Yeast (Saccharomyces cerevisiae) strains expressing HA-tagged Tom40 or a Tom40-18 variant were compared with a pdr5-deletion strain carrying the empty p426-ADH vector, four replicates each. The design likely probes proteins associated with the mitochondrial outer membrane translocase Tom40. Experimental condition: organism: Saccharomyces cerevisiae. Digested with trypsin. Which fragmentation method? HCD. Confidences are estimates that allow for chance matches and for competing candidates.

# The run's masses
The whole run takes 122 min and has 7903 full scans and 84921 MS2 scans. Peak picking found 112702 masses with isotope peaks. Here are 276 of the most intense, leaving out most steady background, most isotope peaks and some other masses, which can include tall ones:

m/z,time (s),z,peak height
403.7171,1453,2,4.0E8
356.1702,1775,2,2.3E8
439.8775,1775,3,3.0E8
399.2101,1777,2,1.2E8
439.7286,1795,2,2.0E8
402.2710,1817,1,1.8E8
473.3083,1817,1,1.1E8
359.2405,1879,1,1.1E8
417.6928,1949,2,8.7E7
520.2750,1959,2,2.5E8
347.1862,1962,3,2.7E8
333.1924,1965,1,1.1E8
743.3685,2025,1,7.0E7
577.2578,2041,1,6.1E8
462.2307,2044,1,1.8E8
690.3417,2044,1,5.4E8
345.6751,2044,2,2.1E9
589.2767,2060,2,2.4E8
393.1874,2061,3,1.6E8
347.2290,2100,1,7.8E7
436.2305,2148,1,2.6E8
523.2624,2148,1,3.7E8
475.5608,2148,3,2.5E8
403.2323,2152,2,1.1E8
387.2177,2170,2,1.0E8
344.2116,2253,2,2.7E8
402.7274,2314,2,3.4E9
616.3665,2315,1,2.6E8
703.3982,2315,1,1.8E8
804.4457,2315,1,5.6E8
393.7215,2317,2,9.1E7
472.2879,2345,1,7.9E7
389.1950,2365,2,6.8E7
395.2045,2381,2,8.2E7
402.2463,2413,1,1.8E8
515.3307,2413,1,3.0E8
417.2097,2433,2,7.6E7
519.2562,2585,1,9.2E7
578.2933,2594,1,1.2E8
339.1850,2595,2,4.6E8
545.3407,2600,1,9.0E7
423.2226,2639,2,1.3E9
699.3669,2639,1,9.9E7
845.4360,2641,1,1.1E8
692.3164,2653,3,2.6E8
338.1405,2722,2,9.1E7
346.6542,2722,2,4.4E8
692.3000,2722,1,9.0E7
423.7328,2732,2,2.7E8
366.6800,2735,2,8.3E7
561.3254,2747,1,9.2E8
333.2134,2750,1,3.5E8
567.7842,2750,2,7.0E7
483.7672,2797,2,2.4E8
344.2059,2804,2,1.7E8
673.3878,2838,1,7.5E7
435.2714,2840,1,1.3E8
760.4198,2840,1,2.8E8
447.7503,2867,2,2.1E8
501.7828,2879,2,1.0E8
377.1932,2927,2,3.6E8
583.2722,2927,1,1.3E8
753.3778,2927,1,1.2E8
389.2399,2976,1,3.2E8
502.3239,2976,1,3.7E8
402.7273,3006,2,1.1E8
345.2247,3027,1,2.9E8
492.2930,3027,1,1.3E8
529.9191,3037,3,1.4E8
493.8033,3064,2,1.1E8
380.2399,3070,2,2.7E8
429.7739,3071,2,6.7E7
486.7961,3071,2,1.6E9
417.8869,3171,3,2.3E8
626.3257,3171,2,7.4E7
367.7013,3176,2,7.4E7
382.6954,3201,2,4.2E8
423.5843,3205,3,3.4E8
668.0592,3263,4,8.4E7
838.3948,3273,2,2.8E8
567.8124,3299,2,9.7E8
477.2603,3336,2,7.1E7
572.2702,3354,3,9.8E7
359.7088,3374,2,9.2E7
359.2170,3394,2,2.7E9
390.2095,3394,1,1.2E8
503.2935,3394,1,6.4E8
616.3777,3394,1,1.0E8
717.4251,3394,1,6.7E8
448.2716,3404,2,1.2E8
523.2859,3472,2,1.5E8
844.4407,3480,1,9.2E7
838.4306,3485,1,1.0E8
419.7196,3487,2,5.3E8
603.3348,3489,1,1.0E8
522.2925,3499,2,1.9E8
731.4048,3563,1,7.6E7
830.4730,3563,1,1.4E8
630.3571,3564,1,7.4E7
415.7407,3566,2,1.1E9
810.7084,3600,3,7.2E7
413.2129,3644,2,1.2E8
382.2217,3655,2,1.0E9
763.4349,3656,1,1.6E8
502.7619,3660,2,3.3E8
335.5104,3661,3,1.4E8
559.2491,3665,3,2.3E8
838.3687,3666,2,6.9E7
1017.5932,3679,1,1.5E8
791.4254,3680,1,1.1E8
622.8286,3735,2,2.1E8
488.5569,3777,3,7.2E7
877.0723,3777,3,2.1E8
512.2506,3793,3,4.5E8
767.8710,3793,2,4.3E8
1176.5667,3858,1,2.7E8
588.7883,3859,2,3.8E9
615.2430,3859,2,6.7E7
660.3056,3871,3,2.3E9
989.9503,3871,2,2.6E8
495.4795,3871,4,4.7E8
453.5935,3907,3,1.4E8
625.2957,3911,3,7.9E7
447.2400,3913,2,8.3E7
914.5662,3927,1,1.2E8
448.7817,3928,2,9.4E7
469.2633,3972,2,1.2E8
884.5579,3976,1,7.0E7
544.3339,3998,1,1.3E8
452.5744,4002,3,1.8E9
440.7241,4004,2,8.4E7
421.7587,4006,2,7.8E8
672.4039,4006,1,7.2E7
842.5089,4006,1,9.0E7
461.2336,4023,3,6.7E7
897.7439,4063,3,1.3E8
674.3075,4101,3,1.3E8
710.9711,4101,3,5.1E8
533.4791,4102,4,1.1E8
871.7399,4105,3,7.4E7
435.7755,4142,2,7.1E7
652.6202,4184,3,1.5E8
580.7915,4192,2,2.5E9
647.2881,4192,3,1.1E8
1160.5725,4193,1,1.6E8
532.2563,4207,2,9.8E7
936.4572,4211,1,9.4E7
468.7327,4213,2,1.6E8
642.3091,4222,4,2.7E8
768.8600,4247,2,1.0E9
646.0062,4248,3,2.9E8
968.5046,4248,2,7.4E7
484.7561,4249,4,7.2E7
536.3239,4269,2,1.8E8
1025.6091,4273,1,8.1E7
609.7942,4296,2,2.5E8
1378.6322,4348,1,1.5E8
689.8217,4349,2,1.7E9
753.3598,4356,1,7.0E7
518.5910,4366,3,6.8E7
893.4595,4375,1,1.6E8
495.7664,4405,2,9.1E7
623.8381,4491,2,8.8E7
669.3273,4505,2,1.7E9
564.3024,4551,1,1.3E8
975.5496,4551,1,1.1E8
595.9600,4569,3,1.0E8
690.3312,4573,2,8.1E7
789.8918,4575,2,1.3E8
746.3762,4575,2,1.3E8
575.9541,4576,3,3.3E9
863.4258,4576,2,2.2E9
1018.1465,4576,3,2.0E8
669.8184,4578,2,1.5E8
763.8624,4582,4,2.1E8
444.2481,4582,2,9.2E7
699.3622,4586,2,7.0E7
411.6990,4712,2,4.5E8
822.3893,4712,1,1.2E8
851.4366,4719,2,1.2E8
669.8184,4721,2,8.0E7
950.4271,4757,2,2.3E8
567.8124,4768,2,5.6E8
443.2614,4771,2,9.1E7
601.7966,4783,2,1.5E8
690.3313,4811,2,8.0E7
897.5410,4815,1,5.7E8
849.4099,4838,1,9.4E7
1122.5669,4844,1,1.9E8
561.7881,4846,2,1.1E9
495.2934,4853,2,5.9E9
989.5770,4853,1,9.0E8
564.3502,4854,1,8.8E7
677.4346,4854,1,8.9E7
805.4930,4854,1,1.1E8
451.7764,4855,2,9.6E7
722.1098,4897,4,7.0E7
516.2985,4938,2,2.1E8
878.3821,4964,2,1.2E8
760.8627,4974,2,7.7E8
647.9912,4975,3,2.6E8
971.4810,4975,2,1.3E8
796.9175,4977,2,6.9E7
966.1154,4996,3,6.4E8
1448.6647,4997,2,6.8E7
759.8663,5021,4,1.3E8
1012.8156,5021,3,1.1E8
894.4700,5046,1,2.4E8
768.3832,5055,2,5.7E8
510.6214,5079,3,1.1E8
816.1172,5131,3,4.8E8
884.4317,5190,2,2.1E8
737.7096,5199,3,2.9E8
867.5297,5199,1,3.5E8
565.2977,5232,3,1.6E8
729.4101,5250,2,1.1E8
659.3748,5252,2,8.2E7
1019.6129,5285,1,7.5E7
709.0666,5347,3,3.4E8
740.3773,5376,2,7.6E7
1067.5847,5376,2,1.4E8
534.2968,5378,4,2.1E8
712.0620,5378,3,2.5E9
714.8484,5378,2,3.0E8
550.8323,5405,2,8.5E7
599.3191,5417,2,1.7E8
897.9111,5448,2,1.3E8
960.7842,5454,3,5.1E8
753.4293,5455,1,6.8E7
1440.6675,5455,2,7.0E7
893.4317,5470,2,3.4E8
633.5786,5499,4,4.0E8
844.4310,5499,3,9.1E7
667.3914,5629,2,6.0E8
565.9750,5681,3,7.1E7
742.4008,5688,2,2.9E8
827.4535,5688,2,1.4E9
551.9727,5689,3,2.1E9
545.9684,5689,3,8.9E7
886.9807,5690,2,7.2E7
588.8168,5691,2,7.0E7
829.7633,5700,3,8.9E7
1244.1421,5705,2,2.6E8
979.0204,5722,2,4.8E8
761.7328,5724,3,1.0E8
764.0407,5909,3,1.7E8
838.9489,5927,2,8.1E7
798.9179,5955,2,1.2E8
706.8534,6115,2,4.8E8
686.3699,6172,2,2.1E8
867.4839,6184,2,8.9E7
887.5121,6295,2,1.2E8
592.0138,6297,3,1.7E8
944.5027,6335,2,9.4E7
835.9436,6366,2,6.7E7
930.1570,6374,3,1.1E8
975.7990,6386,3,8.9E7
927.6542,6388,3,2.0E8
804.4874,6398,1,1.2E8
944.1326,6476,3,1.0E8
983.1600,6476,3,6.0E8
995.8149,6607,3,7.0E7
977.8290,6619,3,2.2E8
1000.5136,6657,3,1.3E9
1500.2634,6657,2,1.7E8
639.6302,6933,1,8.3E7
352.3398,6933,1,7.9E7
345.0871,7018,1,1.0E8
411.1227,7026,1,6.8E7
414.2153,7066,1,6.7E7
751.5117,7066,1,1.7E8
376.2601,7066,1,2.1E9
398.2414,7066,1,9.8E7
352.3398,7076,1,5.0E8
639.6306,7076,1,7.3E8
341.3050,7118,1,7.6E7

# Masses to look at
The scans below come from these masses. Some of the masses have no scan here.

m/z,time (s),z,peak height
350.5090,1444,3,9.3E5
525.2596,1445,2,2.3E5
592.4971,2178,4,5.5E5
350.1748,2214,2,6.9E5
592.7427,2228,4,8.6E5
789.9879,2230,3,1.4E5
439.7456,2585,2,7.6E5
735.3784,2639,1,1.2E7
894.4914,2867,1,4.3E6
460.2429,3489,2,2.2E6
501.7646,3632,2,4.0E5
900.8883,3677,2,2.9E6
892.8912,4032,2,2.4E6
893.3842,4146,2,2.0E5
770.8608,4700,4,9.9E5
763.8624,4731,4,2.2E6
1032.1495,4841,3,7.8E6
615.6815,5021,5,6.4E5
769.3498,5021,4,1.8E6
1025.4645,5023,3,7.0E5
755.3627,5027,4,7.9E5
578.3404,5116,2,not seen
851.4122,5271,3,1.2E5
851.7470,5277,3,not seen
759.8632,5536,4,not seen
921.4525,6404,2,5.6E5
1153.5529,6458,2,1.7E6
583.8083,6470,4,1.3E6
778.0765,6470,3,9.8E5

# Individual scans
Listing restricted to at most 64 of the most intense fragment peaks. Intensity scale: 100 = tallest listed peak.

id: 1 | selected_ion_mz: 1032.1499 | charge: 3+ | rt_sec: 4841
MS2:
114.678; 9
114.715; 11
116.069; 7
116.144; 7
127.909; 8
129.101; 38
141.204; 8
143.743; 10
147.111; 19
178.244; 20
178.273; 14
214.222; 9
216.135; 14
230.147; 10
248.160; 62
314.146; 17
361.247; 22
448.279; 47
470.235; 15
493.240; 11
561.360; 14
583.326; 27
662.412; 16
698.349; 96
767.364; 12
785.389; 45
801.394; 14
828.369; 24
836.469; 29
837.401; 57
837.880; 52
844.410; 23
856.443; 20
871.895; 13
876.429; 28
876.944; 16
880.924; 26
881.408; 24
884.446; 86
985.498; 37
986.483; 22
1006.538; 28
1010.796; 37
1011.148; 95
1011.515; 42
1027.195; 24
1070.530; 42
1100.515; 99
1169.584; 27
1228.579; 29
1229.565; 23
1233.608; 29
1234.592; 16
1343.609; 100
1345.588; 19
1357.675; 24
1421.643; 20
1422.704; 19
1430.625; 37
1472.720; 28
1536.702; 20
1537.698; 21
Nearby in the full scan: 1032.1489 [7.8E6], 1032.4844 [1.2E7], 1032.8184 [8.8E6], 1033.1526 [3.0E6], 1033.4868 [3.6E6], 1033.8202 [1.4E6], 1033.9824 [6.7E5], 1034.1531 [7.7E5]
Peak assignments: 147.111 -> y1 +K; 248.160 -> y2 +T; 361.247 -> y3 +L; 448.279 -> y4 +S; 561.360 -> y5 +L; 662.412 -> y6 +T; 836.469 -> y8 +SS; 1070.530 -> y10 +SM(+15.99); 1233.608 -> y11 +Y; 1536.702 -> y14 +DST; 876.429 -> y16++ +SK; 314.146 -> b2 +(+42.01)-RD; 470.235 -> b4 +GV; 583.326 -> b5 +L; 698.349 -> b6 +D; 785.389 -> b7 +S; 884.446 -> b8 +V; 985.498 -> b9 +T; 1100.515 -> b10 +D; 1228.579 -> b11 +Q; 1343.609 -> b12 +D; 1430.625 -> b13 +S; 837.401 -> b15++ +KD; 129.101 -> y1-H2O; 230.147 -> y2-H2O; 116.069 -> y2-NH3++; 1006.538 -> y10-CH4SO; 1472.720 -> y14-CH4SO; 767.364 -> b7-H2O; 828.369 -> b15-H2O++; 871.895 -> b16-H2O++; 216.135 -> int SK; 1537.698 -> y14 iso1
First choice: (+42.01)-RDGVLDSVTDQDSKDSTYSM(+15.99)SSTLSLTK, probability 80%

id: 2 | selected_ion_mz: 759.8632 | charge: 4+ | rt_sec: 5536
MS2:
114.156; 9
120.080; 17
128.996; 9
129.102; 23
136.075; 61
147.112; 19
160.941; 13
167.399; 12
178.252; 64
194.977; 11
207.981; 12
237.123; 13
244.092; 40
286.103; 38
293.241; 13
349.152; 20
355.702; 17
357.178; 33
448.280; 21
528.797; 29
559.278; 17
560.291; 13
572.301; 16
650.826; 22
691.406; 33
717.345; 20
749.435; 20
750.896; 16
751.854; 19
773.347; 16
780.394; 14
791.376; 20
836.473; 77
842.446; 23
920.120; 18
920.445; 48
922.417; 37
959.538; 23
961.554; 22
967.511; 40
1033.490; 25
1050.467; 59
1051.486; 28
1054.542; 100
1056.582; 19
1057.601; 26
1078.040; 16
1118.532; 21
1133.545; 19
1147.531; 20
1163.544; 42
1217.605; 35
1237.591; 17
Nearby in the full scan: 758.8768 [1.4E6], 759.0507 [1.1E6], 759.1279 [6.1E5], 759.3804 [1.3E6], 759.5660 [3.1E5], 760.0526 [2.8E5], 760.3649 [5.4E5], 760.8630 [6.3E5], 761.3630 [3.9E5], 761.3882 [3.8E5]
Peak assignments: 147.112 -> y1 +K; 448.280 -> y4 +SLT; 749.435 -> y7 +STL; 836.473 -> y8 +S; 967.511 -> y9 +M; 1054.542 -> y10 +S; 1217.605 -> y11 +Y; 1147.531 -> y21++; 842.446 -> b8; 129.102 -> y1-H2O; 650.826 -> y12-H2O++; 751.854 -> y14-H2O++; 136.075 -> imm Y
First choice: RDGVLDSVTDQDSKDSTYSMSSTLSLTK, probability 90%

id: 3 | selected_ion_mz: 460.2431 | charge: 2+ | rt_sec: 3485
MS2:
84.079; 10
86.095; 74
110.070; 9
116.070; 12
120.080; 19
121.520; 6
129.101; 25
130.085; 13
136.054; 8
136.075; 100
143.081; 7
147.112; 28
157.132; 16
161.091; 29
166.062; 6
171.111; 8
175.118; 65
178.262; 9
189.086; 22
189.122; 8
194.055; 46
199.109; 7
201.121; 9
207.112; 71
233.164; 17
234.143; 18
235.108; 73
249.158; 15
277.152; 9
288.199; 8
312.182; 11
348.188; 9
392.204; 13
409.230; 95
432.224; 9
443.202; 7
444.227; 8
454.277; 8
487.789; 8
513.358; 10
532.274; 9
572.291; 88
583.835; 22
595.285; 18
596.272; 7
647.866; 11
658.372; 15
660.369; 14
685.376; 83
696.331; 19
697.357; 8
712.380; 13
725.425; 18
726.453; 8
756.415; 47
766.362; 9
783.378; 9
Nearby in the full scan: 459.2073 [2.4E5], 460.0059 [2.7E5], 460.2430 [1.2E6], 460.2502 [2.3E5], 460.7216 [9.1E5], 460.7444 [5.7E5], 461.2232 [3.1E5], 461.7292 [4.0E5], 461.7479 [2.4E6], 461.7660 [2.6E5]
Peak assignments: 175.118 -> y1 +R; 312.182 -> y2 +H; 409.230 -> y3 +P; 572.291 -> y4 +Y; 685.376 -> y5 +I; 756.415 -> y6 +A; 235.108 -> b2 +YA; 348.188 -> b3 +I; 392.204 -> y3-NH3; 207.112 -> a2; 249.158 -> int IY-CO; 277.152 -> int IY; 86.095 -> imm L/I; 110.070 -> imm H; 136.075 -> imm Y
First choice: YAIYPHR, probability 99%

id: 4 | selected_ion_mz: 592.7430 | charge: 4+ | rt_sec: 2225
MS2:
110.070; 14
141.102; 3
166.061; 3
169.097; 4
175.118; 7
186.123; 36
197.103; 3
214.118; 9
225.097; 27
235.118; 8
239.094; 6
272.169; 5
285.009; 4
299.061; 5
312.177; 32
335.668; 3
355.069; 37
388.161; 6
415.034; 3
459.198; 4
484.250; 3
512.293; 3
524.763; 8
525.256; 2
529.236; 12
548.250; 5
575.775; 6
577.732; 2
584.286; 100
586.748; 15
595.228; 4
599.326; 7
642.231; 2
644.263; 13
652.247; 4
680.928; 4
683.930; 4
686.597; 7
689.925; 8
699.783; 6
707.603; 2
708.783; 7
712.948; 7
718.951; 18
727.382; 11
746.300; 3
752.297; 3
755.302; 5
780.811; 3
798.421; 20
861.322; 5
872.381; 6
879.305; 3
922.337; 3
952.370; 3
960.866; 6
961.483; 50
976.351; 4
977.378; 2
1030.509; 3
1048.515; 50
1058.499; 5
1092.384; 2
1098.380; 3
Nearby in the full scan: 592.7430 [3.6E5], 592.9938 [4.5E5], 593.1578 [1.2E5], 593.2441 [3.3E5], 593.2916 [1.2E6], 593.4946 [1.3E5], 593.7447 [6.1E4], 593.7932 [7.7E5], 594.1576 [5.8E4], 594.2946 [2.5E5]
Peak assignments: 175.118 -> y1 +R; 312.177 -> y2 +H; 335.668 -> y5++ +DKD; 872.381 -> y7 +SD; 529.236 -> y9++ +GQ; 586.748 -> y10++ +N[+0.9840]; 644.263 -> y11++ +D; 708.783 -> y12++ +E; 752.297 -> y13++ +S; 780.811 -> y14++ +G; 960.866 -> y17++ +GC[+71.0371]E; 686.597 -> y18+++ +H; 718.951 -> y19+++ +P; 214.118 -> b2 +NV; 699.783 -> y12-H2O++; 186.123 -> a2; 595.228 -> int PHGC[+71.0371]E; 652.247 -> int PHGC[+71.0371]EG; 110.070 -> imm H
First choice: NVPHGC[+71.0371]EGSEDN[+0.9840]GQSDDKDHR, probability 90%

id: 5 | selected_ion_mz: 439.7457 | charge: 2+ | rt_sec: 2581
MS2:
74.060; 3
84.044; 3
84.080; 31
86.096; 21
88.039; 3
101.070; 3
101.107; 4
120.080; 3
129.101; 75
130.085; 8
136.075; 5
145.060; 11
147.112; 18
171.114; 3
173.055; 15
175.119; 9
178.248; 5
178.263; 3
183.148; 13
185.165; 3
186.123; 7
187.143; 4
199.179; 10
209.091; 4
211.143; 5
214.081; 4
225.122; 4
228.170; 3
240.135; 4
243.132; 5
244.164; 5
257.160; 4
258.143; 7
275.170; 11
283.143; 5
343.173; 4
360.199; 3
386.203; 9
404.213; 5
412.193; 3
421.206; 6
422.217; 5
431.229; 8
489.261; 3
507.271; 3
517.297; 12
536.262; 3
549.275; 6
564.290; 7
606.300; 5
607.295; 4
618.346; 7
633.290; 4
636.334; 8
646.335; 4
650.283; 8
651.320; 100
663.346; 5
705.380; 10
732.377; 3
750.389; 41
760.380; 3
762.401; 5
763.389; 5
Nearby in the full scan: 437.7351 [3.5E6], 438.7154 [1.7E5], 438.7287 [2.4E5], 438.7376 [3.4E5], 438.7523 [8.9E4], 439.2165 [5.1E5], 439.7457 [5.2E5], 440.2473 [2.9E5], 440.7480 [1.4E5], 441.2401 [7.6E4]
Peak assignments: 175.119 -> y1 +R; 360.199 -> y3 +NA; 507.271 -> y4 +F; 564.290 -> y5 +G; 651.320 -> y6 +S; 750.389 -> y7 +V; 228.170 -> b2 +KV; 343.173 -> y3-NH3; 489.261 -> y4-H2O; 732.377 -> y7-H2O; 211.143 -> b2-NH3; 101.107 -> a1; 431.229 -> p-NH3++; 84.080 -> imm K-NH3; 120.080 -> imm F
First choice: KVSGFNAR, probability 99%

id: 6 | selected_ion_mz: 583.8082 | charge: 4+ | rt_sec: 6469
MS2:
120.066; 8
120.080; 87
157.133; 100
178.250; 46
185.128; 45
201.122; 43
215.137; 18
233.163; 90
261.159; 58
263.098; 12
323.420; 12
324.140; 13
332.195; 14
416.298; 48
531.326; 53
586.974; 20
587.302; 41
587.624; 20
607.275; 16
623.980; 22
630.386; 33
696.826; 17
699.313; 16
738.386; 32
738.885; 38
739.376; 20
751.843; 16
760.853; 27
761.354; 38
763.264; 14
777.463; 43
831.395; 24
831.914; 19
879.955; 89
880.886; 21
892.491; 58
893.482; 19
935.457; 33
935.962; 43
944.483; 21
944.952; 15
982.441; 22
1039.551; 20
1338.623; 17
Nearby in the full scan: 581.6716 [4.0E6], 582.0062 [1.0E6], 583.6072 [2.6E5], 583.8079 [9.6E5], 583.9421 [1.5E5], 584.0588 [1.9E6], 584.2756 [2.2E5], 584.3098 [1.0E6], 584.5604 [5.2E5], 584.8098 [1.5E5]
Peak assignments: 416.298 -> y3 +IRK; 531.326 -> y4 +D; 630.386 -> y5 +V; 777.463 -> y6 +F; 892.491 -> y7 +D; 1039.551 -> y8 +F; 738.386 -> y12++; 879.955 -> y14++ +PW; 586.974 -> y14+++; 944.483 -> y15++ +E; 185.128 -> b2 +AL; 332.195 -> b3 +F; 935.457 -> y15-H2O++; 935.962 -> y15-NH3++; 157.133 -> a2; 233.163 -> int LF-CO; 261.159 -> int LF; 120.080 -> imm F; 738.885 -> y12++ iso1
First choice: ALFLEPWHADIFDFVDIRK, probability 99%

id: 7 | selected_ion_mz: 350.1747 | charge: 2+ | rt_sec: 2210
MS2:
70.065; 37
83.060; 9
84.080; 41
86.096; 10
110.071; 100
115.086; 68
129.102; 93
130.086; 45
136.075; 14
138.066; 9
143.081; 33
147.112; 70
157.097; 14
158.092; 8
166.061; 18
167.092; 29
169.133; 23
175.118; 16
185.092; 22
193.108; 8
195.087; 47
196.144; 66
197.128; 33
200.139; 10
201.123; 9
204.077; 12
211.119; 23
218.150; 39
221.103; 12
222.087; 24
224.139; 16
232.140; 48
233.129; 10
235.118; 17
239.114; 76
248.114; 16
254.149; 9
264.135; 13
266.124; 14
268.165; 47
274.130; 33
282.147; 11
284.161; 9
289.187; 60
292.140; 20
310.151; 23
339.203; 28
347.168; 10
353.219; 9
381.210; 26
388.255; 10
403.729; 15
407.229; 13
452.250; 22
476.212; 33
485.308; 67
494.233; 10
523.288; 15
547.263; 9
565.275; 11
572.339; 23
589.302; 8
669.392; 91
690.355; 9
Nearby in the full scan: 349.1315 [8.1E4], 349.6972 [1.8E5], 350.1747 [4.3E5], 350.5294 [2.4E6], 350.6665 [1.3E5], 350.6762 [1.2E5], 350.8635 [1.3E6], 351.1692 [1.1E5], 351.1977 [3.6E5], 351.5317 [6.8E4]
Peak assignments: 175.118 -> y1 +R; 232.140 -> y2 +G; 347.168 -> y3 +D; 185.092 -> b2 +SP; 158.092 -> y1-NH3; 157.097 -> a2; 70.065 -> imm P
First choice: SPAPDGR, probability 90%

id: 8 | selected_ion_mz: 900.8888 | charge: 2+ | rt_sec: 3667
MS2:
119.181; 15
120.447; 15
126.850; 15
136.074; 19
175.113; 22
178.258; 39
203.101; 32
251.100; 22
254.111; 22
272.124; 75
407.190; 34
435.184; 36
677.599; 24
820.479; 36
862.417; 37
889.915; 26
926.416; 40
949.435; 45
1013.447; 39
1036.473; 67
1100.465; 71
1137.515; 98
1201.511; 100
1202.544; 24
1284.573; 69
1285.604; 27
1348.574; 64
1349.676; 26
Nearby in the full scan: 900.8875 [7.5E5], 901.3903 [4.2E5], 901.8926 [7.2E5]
Peak assignments: 926.416 -> y8; 1013.447 -> y9 +S; 1100.465 -> y10 +S; 1201.511 -> y11 +T; 1348.574 -> y12 +F; 203.101 -> b2 +TT; 949.435 -> y9-CH4SO; 1036.473 -> y10-CH4SO; 1137.515 -> y11-CH4SO; 1284.573 -> y12-CH4SO; 272.124 -> b3-H2O; 435.184 -> b4-H2O; 136.074 -> imm Y
First choice: TTSYFTSSSSNNTTM(+15.99)R, probability 90%

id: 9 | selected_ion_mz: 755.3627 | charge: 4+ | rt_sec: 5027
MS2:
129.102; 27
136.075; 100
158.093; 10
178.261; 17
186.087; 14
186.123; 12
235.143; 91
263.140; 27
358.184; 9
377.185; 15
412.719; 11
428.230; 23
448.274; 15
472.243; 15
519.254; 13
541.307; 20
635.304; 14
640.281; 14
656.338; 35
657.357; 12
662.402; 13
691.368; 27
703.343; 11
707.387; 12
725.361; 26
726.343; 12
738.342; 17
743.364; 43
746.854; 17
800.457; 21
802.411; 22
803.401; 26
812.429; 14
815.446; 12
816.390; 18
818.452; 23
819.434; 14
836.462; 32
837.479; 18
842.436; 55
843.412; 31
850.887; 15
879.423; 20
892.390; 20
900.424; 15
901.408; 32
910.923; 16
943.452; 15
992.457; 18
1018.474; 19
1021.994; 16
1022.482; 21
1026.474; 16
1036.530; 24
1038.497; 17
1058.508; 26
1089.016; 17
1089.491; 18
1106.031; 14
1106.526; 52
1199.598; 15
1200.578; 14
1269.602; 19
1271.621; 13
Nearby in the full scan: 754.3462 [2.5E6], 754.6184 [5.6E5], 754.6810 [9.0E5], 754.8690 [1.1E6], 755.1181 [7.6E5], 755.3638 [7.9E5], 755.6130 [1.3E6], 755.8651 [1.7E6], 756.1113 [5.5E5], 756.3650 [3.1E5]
Peak assignments: 448.274 -> y4; 662.402 -> y6 +TL; 836.462 -> y8 +SS; 703.343 -> y13++; 726.343 -> y20+++; 428.230 -> b4; 541.307 -> b5 +L; 656.338 -> b6 +D; 743.364 -> b7 +S; 842.436 -> b8 +V; 472.243 -> b9++ +T; 1058.508 -> b10 +D; 850.887 -> b16++; 901.408 -> b17++ +T; 1026.474 -> b19++ +YS; 129.102 -> y1-H2O; 818.452 -> y8-H2O; 819.434 -> y8-NH3; 1036.530 -> y10-H2O; 519.254 -> y10-NH3++; 1199.598 -> y11-H2O; 1200.578 -> y11-NH3; 816.390 -> y15-NH3++; 725.361 -> b7-H2O; 412.719 -> b8-H2O++; 136.075 -> imm Y
First choice: RDGVLDSVTDQD(-18.01)SKDSTYSMSSTLSLTK, probability 15%; alternatively RDGVLDSVTDQDSKD(-18.01)STYSMSSTLSLTK, probability 15%; alternatively RDGVLDSVTDQDS(-18.01)KDSTYSMSSTLSLTK, probability 15%; alternatively RDGVLDSVTDQDSKDSTYS(-18.01)MSSTLSLTK, probability 15%
Same sequence; the site is what is uncertain.

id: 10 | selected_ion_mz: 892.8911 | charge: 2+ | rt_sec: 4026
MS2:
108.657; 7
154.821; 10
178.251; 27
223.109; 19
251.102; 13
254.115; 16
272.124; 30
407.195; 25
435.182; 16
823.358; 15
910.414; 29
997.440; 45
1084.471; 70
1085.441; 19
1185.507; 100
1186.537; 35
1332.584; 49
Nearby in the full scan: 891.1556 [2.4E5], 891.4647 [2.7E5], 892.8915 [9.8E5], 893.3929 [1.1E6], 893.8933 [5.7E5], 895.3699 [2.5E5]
Relative to scan 8, the neutral mass is about 16.00 Da lighter. Shifted by that mass: that scan's y8 to 910.414, y9 to 997.440, y10 to 1084.471, y11 to 1185.507, y12 to 1332.584.
Peak assignments: 823.358 -> y7; 910.414 -> y8 +S; 997.440 -> y9 +S; 1084.471 -> y10 +S; 1185.507 -> y11 +T; 1332.584 -> y12 +F; 272.124 -> b3-H2O; 435.182 -> b4-H2O; 223.109 -> int SY-CO; 251.102 -> int SY
First choice: TTSYFTSSSSNNTTMR, probability 90%

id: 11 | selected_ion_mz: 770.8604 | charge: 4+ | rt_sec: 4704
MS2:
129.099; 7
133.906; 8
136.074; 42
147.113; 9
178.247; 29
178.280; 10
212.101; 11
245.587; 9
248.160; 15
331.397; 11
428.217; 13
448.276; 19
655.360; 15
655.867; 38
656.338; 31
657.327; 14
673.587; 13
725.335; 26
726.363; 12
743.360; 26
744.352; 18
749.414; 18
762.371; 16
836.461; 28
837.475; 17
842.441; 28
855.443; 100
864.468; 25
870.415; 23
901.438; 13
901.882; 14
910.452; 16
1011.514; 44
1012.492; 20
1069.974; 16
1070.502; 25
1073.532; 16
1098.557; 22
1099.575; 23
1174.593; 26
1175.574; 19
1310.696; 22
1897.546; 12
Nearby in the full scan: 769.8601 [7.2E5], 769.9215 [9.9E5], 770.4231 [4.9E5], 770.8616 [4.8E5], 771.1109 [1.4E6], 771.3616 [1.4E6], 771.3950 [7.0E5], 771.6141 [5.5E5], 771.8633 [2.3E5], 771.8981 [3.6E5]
Peak assignments: 147.113 -> y1 +K; 248.160 -> y2 +T; 448.276 -> y4 +SL; 864.468 -> y8; 1011.514 -> y9 +M(+15.99); 725.335 -> y13++; 656.338 -> b6; 743.360 -> b7 +S; 842.441 -> b8 +V; 136.074 -> imm Y
First choice: RDGVLDSVTDQDSKDSTYSM(+15.99)SS(+27.99)TLSLTK, probability 15%; alternatively RDGVLDSVTDQDSKDSTYSM(+15.99)S(+27.99)STLSLTK, probability 10%
Same sequence; the site is what is uncertain.

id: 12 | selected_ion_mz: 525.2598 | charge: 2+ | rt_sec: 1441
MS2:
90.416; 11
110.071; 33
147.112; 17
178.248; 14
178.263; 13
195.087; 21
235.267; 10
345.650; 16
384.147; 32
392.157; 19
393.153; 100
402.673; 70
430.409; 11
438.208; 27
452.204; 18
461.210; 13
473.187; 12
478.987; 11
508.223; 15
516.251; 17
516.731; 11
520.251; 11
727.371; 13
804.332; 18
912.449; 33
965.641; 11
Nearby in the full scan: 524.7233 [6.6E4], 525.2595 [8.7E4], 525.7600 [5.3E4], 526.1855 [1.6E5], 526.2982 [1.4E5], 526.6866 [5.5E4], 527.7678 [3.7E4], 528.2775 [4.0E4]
Peak assignments: 147.112 -> y1 +K; 727.371 -> y6; 912.449 -> y8 +GQ; 195.087 -> b2 +HG; 345.650 -> b6++; 804.332 -> b7 +N; 402.673 -> b7++; 452.204 -> b8++ +V; 516.251 -> p-H2O++; 110.071 -> imm H
First choice: HGQTEHNVK, probability 99%

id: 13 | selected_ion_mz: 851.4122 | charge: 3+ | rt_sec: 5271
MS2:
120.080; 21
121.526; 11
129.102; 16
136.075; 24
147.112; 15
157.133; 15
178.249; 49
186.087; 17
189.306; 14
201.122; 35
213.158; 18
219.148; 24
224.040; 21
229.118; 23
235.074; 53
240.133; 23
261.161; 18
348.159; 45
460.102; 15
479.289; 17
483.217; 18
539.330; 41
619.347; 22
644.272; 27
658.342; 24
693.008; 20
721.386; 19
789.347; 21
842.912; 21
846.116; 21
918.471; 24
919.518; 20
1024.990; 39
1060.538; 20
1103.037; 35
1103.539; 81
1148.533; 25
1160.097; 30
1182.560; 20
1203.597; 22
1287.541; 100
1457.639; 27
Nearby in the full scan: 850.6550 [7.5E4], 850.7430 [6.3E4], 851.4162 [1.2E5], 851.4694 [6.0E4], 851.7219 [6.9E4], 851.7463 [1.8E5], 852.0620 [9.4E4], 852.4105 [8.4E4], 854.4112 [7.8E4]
Peak assignments: 147.112 -> y1 +K; 1287.541 -> y13; 644.272 -> y13++; 1457.639 -> y15 +GL; 1024.990 -> y20++; 1103.037 -> y22++ +GV; 235.074 -> b2 +M[+15.9949]S; 348.159 -> b3 +I; 129.102 -> y1-H2O; 789.347 -> y16-NH3++; 186.087 -> int GGA; 1103.539 -> y22++ iso1
First choice: M[+15.9949]SIGVLIDLHGLPGGANC[+71.0371]DSHSGSK, probability 90%

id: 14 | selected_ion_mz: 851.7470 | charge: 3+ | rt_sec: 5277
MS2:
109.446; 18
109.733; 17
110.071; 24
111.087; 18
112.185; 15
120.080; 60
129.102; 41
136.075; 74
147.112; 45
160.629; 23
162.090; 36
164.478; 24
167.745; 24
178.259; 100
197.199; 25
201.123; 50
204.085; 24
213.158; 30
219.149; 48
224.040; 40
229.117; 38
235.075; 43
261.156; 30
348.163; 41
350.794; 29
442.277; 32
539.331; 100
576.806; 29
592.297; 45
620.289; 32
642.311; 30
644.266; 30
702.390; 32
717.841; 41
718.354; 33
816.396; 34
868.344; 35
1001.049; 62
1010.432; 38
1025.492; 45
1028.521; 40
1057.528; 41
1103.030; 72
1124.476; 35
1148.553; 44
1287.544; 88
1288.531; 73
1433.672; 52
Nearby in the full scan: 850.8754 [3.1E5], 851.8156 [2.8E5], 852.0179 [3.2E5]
Peak assignments: 147.112 -> y1 +K; 1287.544 -> y13; 644.266 -> y13++; 1103.030 -> y22++; 235.075 -> b2 +M[+15.9949]S; 348.163 -> b3 +I; 576.806 -> b11++; 129.102 -> y1-H2O; 110.071 -> imm H
First choice: M[+15.9949]SIGVLIDLHGLPGGANC[+71.0371]DSHSGSK selected as M+1, probability 60%

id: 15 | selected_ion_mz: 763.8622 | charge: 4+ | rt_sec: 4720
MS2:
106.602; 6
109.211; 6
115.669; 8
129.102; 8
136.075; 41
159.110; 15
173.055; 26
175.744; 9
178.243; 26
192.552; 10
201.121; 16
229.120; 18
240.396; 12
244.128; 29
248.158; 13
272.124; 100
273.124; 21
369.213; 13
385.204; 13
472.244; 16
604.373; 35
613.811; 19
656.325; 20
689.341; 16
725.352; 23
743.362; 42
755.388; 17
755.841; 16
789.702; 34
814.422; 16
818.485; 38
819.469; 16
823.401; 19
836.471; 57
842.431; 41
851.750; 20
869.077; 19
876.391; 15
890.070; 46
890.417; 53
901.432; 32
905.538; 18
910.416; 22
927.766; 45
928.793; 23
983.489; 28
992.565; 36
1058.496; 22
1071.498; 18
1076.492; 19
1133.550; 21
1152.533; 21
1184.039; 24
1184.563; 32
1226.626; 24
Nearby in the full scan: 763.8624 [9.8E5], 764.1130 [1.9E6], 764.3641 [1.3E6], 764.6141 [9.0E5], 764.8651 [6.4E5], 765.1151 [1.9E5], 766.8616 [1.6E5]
Peak assignments: no assignments
First choice: no confident match

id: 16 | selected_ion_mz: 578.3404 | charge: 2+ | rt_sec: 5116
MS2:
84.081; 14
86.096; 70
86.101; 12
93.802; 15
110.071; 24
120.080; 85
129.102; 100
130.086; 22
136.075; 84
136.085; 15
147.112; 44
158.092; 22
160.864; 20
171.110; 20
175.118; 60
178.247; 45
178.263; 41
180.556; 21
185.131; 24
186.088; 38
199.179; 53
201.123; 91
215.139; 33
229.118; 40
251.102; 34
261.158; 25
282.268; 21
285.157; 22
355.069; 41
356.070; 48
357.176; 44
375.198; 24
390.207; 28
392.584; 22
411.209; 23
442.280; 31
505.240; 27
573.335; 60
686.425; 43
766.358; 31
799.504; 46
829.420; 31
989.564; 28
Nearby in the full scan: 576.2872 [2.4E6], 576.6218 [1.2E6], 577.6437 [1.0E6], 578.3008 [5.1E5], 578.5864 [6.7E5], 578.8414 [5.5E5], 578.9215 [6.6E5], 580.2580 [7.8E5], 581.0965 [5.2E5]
Peak assignments: 147.112 -> y1 +K; 261.158 -> y2 +N; 375.198 -> y3 +N; 573.335 -> y5 +VV; 686.425 -> y6 +I; 799.504 -> y7 +L; 229.118 -> b2 +DL; 357.176 -> b3 +Q; 129.102 -> y1-H2O; 130.086 -> y1-NH3; 201.123 -> a2; 84.081 -> imm K-NH3; 86.096 -> imm L/I
First choice: DLQLIVVNNK, probability 99%

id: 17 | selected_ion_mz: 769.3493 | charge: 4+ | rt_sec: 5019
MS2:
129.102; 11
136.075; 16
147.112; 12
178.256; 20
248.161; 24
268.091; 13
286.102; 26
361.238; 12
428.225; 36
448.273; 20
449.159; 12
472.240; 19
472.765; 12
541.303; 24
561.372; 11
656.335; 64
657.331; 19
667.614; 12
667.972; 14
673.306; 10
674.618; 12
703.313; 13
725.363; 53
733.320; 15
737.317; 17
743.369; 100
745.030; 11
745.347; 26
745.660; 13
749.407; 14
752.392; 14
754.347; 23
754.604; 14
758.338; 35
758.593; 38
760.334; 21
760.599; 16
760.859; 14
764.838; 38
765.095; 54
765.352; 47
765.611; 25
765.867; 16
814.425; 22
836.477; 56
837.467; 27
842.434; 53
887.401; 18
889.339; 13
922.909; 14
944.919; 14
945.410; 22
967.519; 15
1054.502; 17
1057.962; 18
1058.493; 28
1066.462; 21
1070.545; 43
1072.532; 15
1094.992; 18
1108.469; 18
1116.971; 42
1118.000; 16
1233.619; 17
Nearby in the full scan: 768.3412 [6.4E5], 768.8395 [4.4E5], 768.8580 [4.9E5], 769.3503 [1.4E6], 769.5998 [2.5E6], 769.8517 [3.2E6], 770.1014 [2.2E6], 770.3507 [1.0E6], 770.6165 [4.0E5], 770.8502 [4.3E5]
Compared with scan 2, this peptide measures about 37.94 Da heavier. Recurring here: scan 2's b8, y1, y4, y8 and y9.
Peak assignments: 147.112 -> y1 +K; 248.161 -> y2 +T; 361.238 -> y3 +L; 448.273 -> y4 +S; 836.477 -> y8; 967.519 -> y9 +M; 887.401 -> y16++; 944.919 -> y17++ +D; 1066.462 -> y19++ +DQ; 1116.971 -> y20++ +T; 428.225 -> b4; 541.303 -> b5 +L; 656.335 -> b6 +D; 743.369 -> b7 +S; 842.434 -> b8 +V; 472.240 -> b9++ +T; 1058.493 -> b10 +D; 129.102 -> y1-H2O; 1057.962 -> y19-NH3++; 1108.469 -> y20-NH3++; 725.363 -> b7-H2O; 764.838 -> p-H2O++++; 765.095 -> p-NH3++++; 136.075 -> imm Y; 765.352 -> p-NH3++++ iso1
First choice: RDGVLDSVTDQDSKDSTYSMSSTLSLTK plus a calcium ion in place of two protons (+37.947 Da), site not determined, probability 90%

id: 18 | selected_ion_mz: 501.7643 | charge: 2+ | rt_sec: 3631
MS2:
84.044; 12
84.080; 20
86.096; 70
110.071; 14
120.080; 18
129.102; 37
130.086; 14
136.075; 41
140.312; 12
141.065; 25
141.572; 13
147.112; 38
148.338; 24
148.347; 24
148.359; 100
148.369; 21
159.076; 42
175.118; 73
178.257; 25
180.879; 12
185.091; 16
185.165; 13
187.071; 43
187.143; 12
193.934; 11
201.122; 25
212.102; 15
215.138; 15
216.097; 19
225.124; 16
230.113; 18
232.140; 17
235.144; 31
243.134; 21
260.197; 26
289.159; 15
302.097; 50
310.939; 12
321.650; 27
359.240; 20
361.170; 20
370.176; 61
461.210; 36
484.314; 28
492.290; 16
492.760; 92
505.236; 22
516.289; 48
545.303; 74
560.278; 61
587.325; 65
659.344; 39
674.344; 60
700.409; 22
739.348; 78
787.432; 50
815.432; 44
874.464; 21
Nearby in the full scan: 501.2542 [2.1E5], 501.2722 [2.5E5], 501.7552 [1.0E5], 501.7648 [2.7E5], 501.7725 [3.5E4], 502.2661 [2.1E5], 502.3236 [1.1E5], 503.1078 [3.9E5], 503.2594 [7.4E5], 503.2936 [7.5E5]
Peak assignments: 175.118 -> y1 +R; 359.240 -> y3 +AI; 545.303 -> y5 +GE; 674.344 -> y6 +E; 787.432 -> y7 +L; 874.464 -> y8 +S; 216.097 -> b2 +QS; 492.760 -> p-H2O++; 84.044 -> imm E-H2O; 86.096 -> imm L/I
First choice: QSLEGEAIR, probability 99%

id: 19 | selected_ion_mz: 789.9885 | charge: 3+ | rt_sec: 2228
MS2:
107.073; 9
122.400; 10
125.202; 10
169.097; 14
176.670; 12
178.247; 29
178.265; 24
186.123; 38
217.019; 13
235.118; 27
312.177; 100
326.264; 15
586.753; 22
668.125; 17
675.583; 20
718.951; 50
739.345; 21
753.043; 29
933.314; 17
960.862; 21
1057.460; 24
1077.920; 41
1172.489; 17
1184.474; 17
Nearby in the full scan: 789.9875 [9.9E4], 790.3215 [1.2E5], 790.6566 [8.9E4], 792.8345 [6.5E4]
Same neutral mass as scan 4, in a different charge state and at about the same time. The peaks in common include that scan's y2, y10++, y17++ and y19+++.
Peak assignments: 312.177 -> y2 +HR; 1057.460 -> y9; 1172.489 -> y10 +N[+0.9840]; 586.753 -> y10++; 960.862 -> y17++; 1077.920 -> y19++ +PH; 718.951 -> y19+++; 186.123 -> a2; 1184.474 -> p++; 235.118 -> int PH
First choice: NVPHGC[+71.0371]EGSEDN[+0.9840]GQSDDKDHR, probability 90%

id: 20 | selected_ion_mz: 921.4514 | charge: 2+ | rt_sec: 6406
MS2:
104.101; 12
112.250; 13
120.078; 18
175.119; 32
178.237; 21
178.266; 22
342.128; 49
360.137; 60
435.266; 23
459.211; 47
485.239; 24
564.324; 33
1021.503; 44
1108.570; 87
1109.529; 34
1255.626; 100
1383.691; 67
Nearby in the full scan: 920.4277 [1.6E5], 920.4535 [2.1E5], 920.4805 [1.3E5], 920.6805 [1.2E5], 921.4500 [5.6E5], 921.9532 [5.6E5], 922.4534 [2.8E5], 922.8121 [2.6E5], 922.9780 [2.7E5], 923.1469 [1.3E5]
Peak assignments: 175.119 -> y1 +R; 435.266 -> y3 +LF; 564.324 -> y4 +E; 1108.570 -> y9; 1255.626 -> y10 +F; 1383.691 -> y11 +Q; 360.137 -> b3 +(+42.01)-TTD; 459.211 -> b4 +V; 342.128 -> b3-H2O; 120.078 -> imm F
First choice: (+42.01)-TTDVQFSSQEIELFR, probability 99%

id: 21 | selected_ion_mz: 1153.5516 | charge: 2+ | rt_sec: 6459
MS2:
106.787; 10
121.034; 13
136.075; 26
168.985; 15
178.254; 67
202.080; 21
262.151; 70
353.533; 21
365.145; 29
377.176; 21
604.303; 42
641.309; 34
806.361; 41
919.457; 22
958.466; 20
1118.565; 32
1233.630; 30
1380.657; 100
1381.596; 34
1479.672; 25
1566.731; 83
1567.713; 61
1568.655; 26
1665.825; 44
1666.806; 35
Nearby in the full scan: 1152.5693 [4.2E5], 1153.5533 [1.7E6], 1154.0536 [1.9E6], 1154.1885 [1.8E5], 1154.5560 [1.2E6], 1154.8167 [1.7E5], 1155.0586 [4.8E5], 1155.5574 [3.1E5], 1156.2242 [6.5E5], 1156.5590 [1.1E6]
Peak assignments: 262.151 -> y2 +SR; 377.176 -> y3 +D; 604.303 -> y5 +NI; 806.361 -> y7 +SD; 919.457 -> y8 +L; 1118.565 -> y10 +QA; 1380.657 -> y12 +FD; 1566.731 -> y14 +SV; 1665.825 -> y15 +V; 365.145 -> int SNY; 136.075 -> imm Y
First choice: YISNYVSVFDQALSDNIDSR, probability 90%

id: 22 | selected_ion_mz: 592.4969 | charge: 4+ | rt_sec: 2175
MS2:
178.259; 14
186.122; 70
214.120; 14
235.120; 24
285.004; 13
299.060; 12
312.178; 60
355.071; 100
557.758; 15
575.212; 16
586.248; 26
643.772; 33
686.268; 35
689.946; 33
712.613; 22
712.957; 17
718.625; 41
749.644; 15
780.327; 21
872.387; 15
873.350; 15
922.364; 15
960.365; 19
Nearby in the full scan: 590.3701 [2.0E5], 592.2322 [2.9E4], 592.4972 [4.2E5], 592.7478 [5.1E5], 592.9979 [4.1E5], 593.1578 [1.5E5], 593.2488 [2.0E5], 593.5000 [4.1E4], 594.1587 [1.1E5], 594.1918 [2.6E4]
Compared with scan 4, the neutral mass is about 0.98 Da lighter. Recurring here: scan 4's b2, y2 and y7. Shifted by that mass, divided by the ion's charge: that scan's y10++ to 586.248, y11++ to 643.772, y14++ to 780.327, y17++ to 960.365, y18+++ to 686.268.
Peak assignments: 312.178 -> y2 +HR; 872.387 -> y7; 586.248 -> y10++ +NGQ; 643.772 -> y11++ +D; 780.327 -> y14++ +GSE; 960.365 -> y17++ +GC[+71.0371]E; 686.268 -> y18+++ +H; 718.625 -> y19+++ +P; 214.120 -> b2 +NV; 186.122 -> a2; 235.120 -> int PH
First choice: NVPHGC[+71.0371]EGSEDNGQSDDKDHR, probability 90%

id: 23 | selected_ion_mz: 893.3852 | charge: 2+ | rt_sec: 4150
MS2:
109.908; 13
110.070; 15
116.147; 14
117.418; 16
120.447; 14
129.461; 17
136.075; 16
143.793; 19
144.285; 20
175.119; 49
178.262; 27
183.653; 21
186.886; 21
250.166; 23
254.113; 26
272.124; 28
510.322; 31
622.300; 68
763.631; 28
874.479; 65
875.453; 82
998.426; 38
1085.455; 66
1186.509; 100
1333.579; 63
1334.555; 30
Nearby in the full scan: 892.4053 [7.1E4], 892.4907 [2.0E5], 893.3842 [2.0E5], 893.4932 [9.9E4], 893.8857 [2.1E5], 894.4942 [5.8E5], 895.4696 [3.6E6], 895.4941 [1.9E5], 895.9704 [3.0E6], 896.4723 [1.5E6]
Relative to scan 10, the neutral mass is about 0.99 Da heavier. Moved by the same mass: that scan's y9 to 998.426, y10 to 1085.455, y11 to 1186.509, y12 to 1333.579.
Peak assignments: 175.119 -> y1 +R; 622.300 -> y5; 998.426 -> y9; 1085.455 -> y10 +S; 1186.509 -> y11 +T; 1333.579 -> y12 +F; 272.124 -> b3-H2O; 136.075 -> imm Y
First choice: TTSYFTSSSSN(+0.98)NTTMR, probability 85%

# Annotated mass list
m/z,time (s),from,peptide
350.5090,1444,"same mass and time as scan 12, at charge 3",HGQTEHNVK
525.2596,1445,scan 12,HGQTEHNVK
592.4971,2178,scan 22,NVPHGC[+71.0371]EGSEDNGQSDDKDHR
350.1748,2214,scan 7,SPAPDGR
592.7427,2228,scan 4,NVPHGC[+71.0371]EGSEDN[+0.9840]GQSDDKDHR
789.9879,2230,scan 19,NVPHGC[+71.0371]EGSEDN[+0.9840]GQSDDKDHR
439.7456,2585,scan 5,KVSGFNAR
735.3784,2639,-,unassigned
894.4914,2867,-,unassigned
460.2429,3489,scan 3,YAIYPHR
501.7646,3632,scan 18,QSLEGEAIR
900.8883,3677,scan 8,TTSYFTSSSSNNTTM(+15.99)R
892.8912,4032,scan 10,TTSYFTSSSSNNTTMR
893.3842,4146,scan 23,TTSYFTSSSSN(+0.98)NTTMR
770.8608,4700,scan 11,RDGVLDSVTDQDSKDSTYSM(+15.99)SS(+27.99)TLSLTK (only a guess)
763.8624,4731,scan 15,unassigned
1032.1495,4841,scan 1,(+42.01)-RDGVLDSVTDQDSKDSTYSM(+15.99)SSTLSLTK (uncertain)
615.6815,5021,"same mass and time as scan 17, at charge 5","RDGVLDSVTDQDSKDSTYSMSSTLSLTK and a calcium ion in place of two protons (+37.947 Da), position not fixed by the fragments"
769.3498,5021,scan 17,RDGVLDSVTDQDSKDSTYSMSSTLSLTK + a calcium ion in place of two protons (+37.947 Da) (site open)
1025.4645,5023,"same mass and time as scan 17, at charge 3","RDGVLDSVTDQDSKDSTYSMSSTLSLTK plus a calcium ion in place of two protons (+37.947 Da), site not determined"
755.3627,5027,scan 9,RDGVLDSVTDQD(-18.01)SKDSTYSMSSTLSLTK (only a guess)
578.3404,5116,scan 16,DLQLIVVNNK
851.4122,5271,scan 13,M[+15.9949]SIGVLIDLHGLPGGANC[+71.0371]DSHSGSK
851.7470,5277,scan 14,M[+15.9949]SIGVLIDLHGLPGGANC[+71.0371]DSHSGSK selected as M+1 (uncertain)
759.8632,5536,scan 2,RDGVLDSVTDQDSKDSTYSMSSTLSLTK
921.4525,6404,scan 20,(+42.01)-TTDVQFSSQEIELFR
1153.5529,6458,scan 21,YISNYVSVFDQALSDNIDSR
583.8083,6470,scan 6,ALFLEPWHADIFDFVDIRK
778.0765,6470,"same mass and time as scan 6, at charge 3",ALFLEPWHADIFDFVDIRK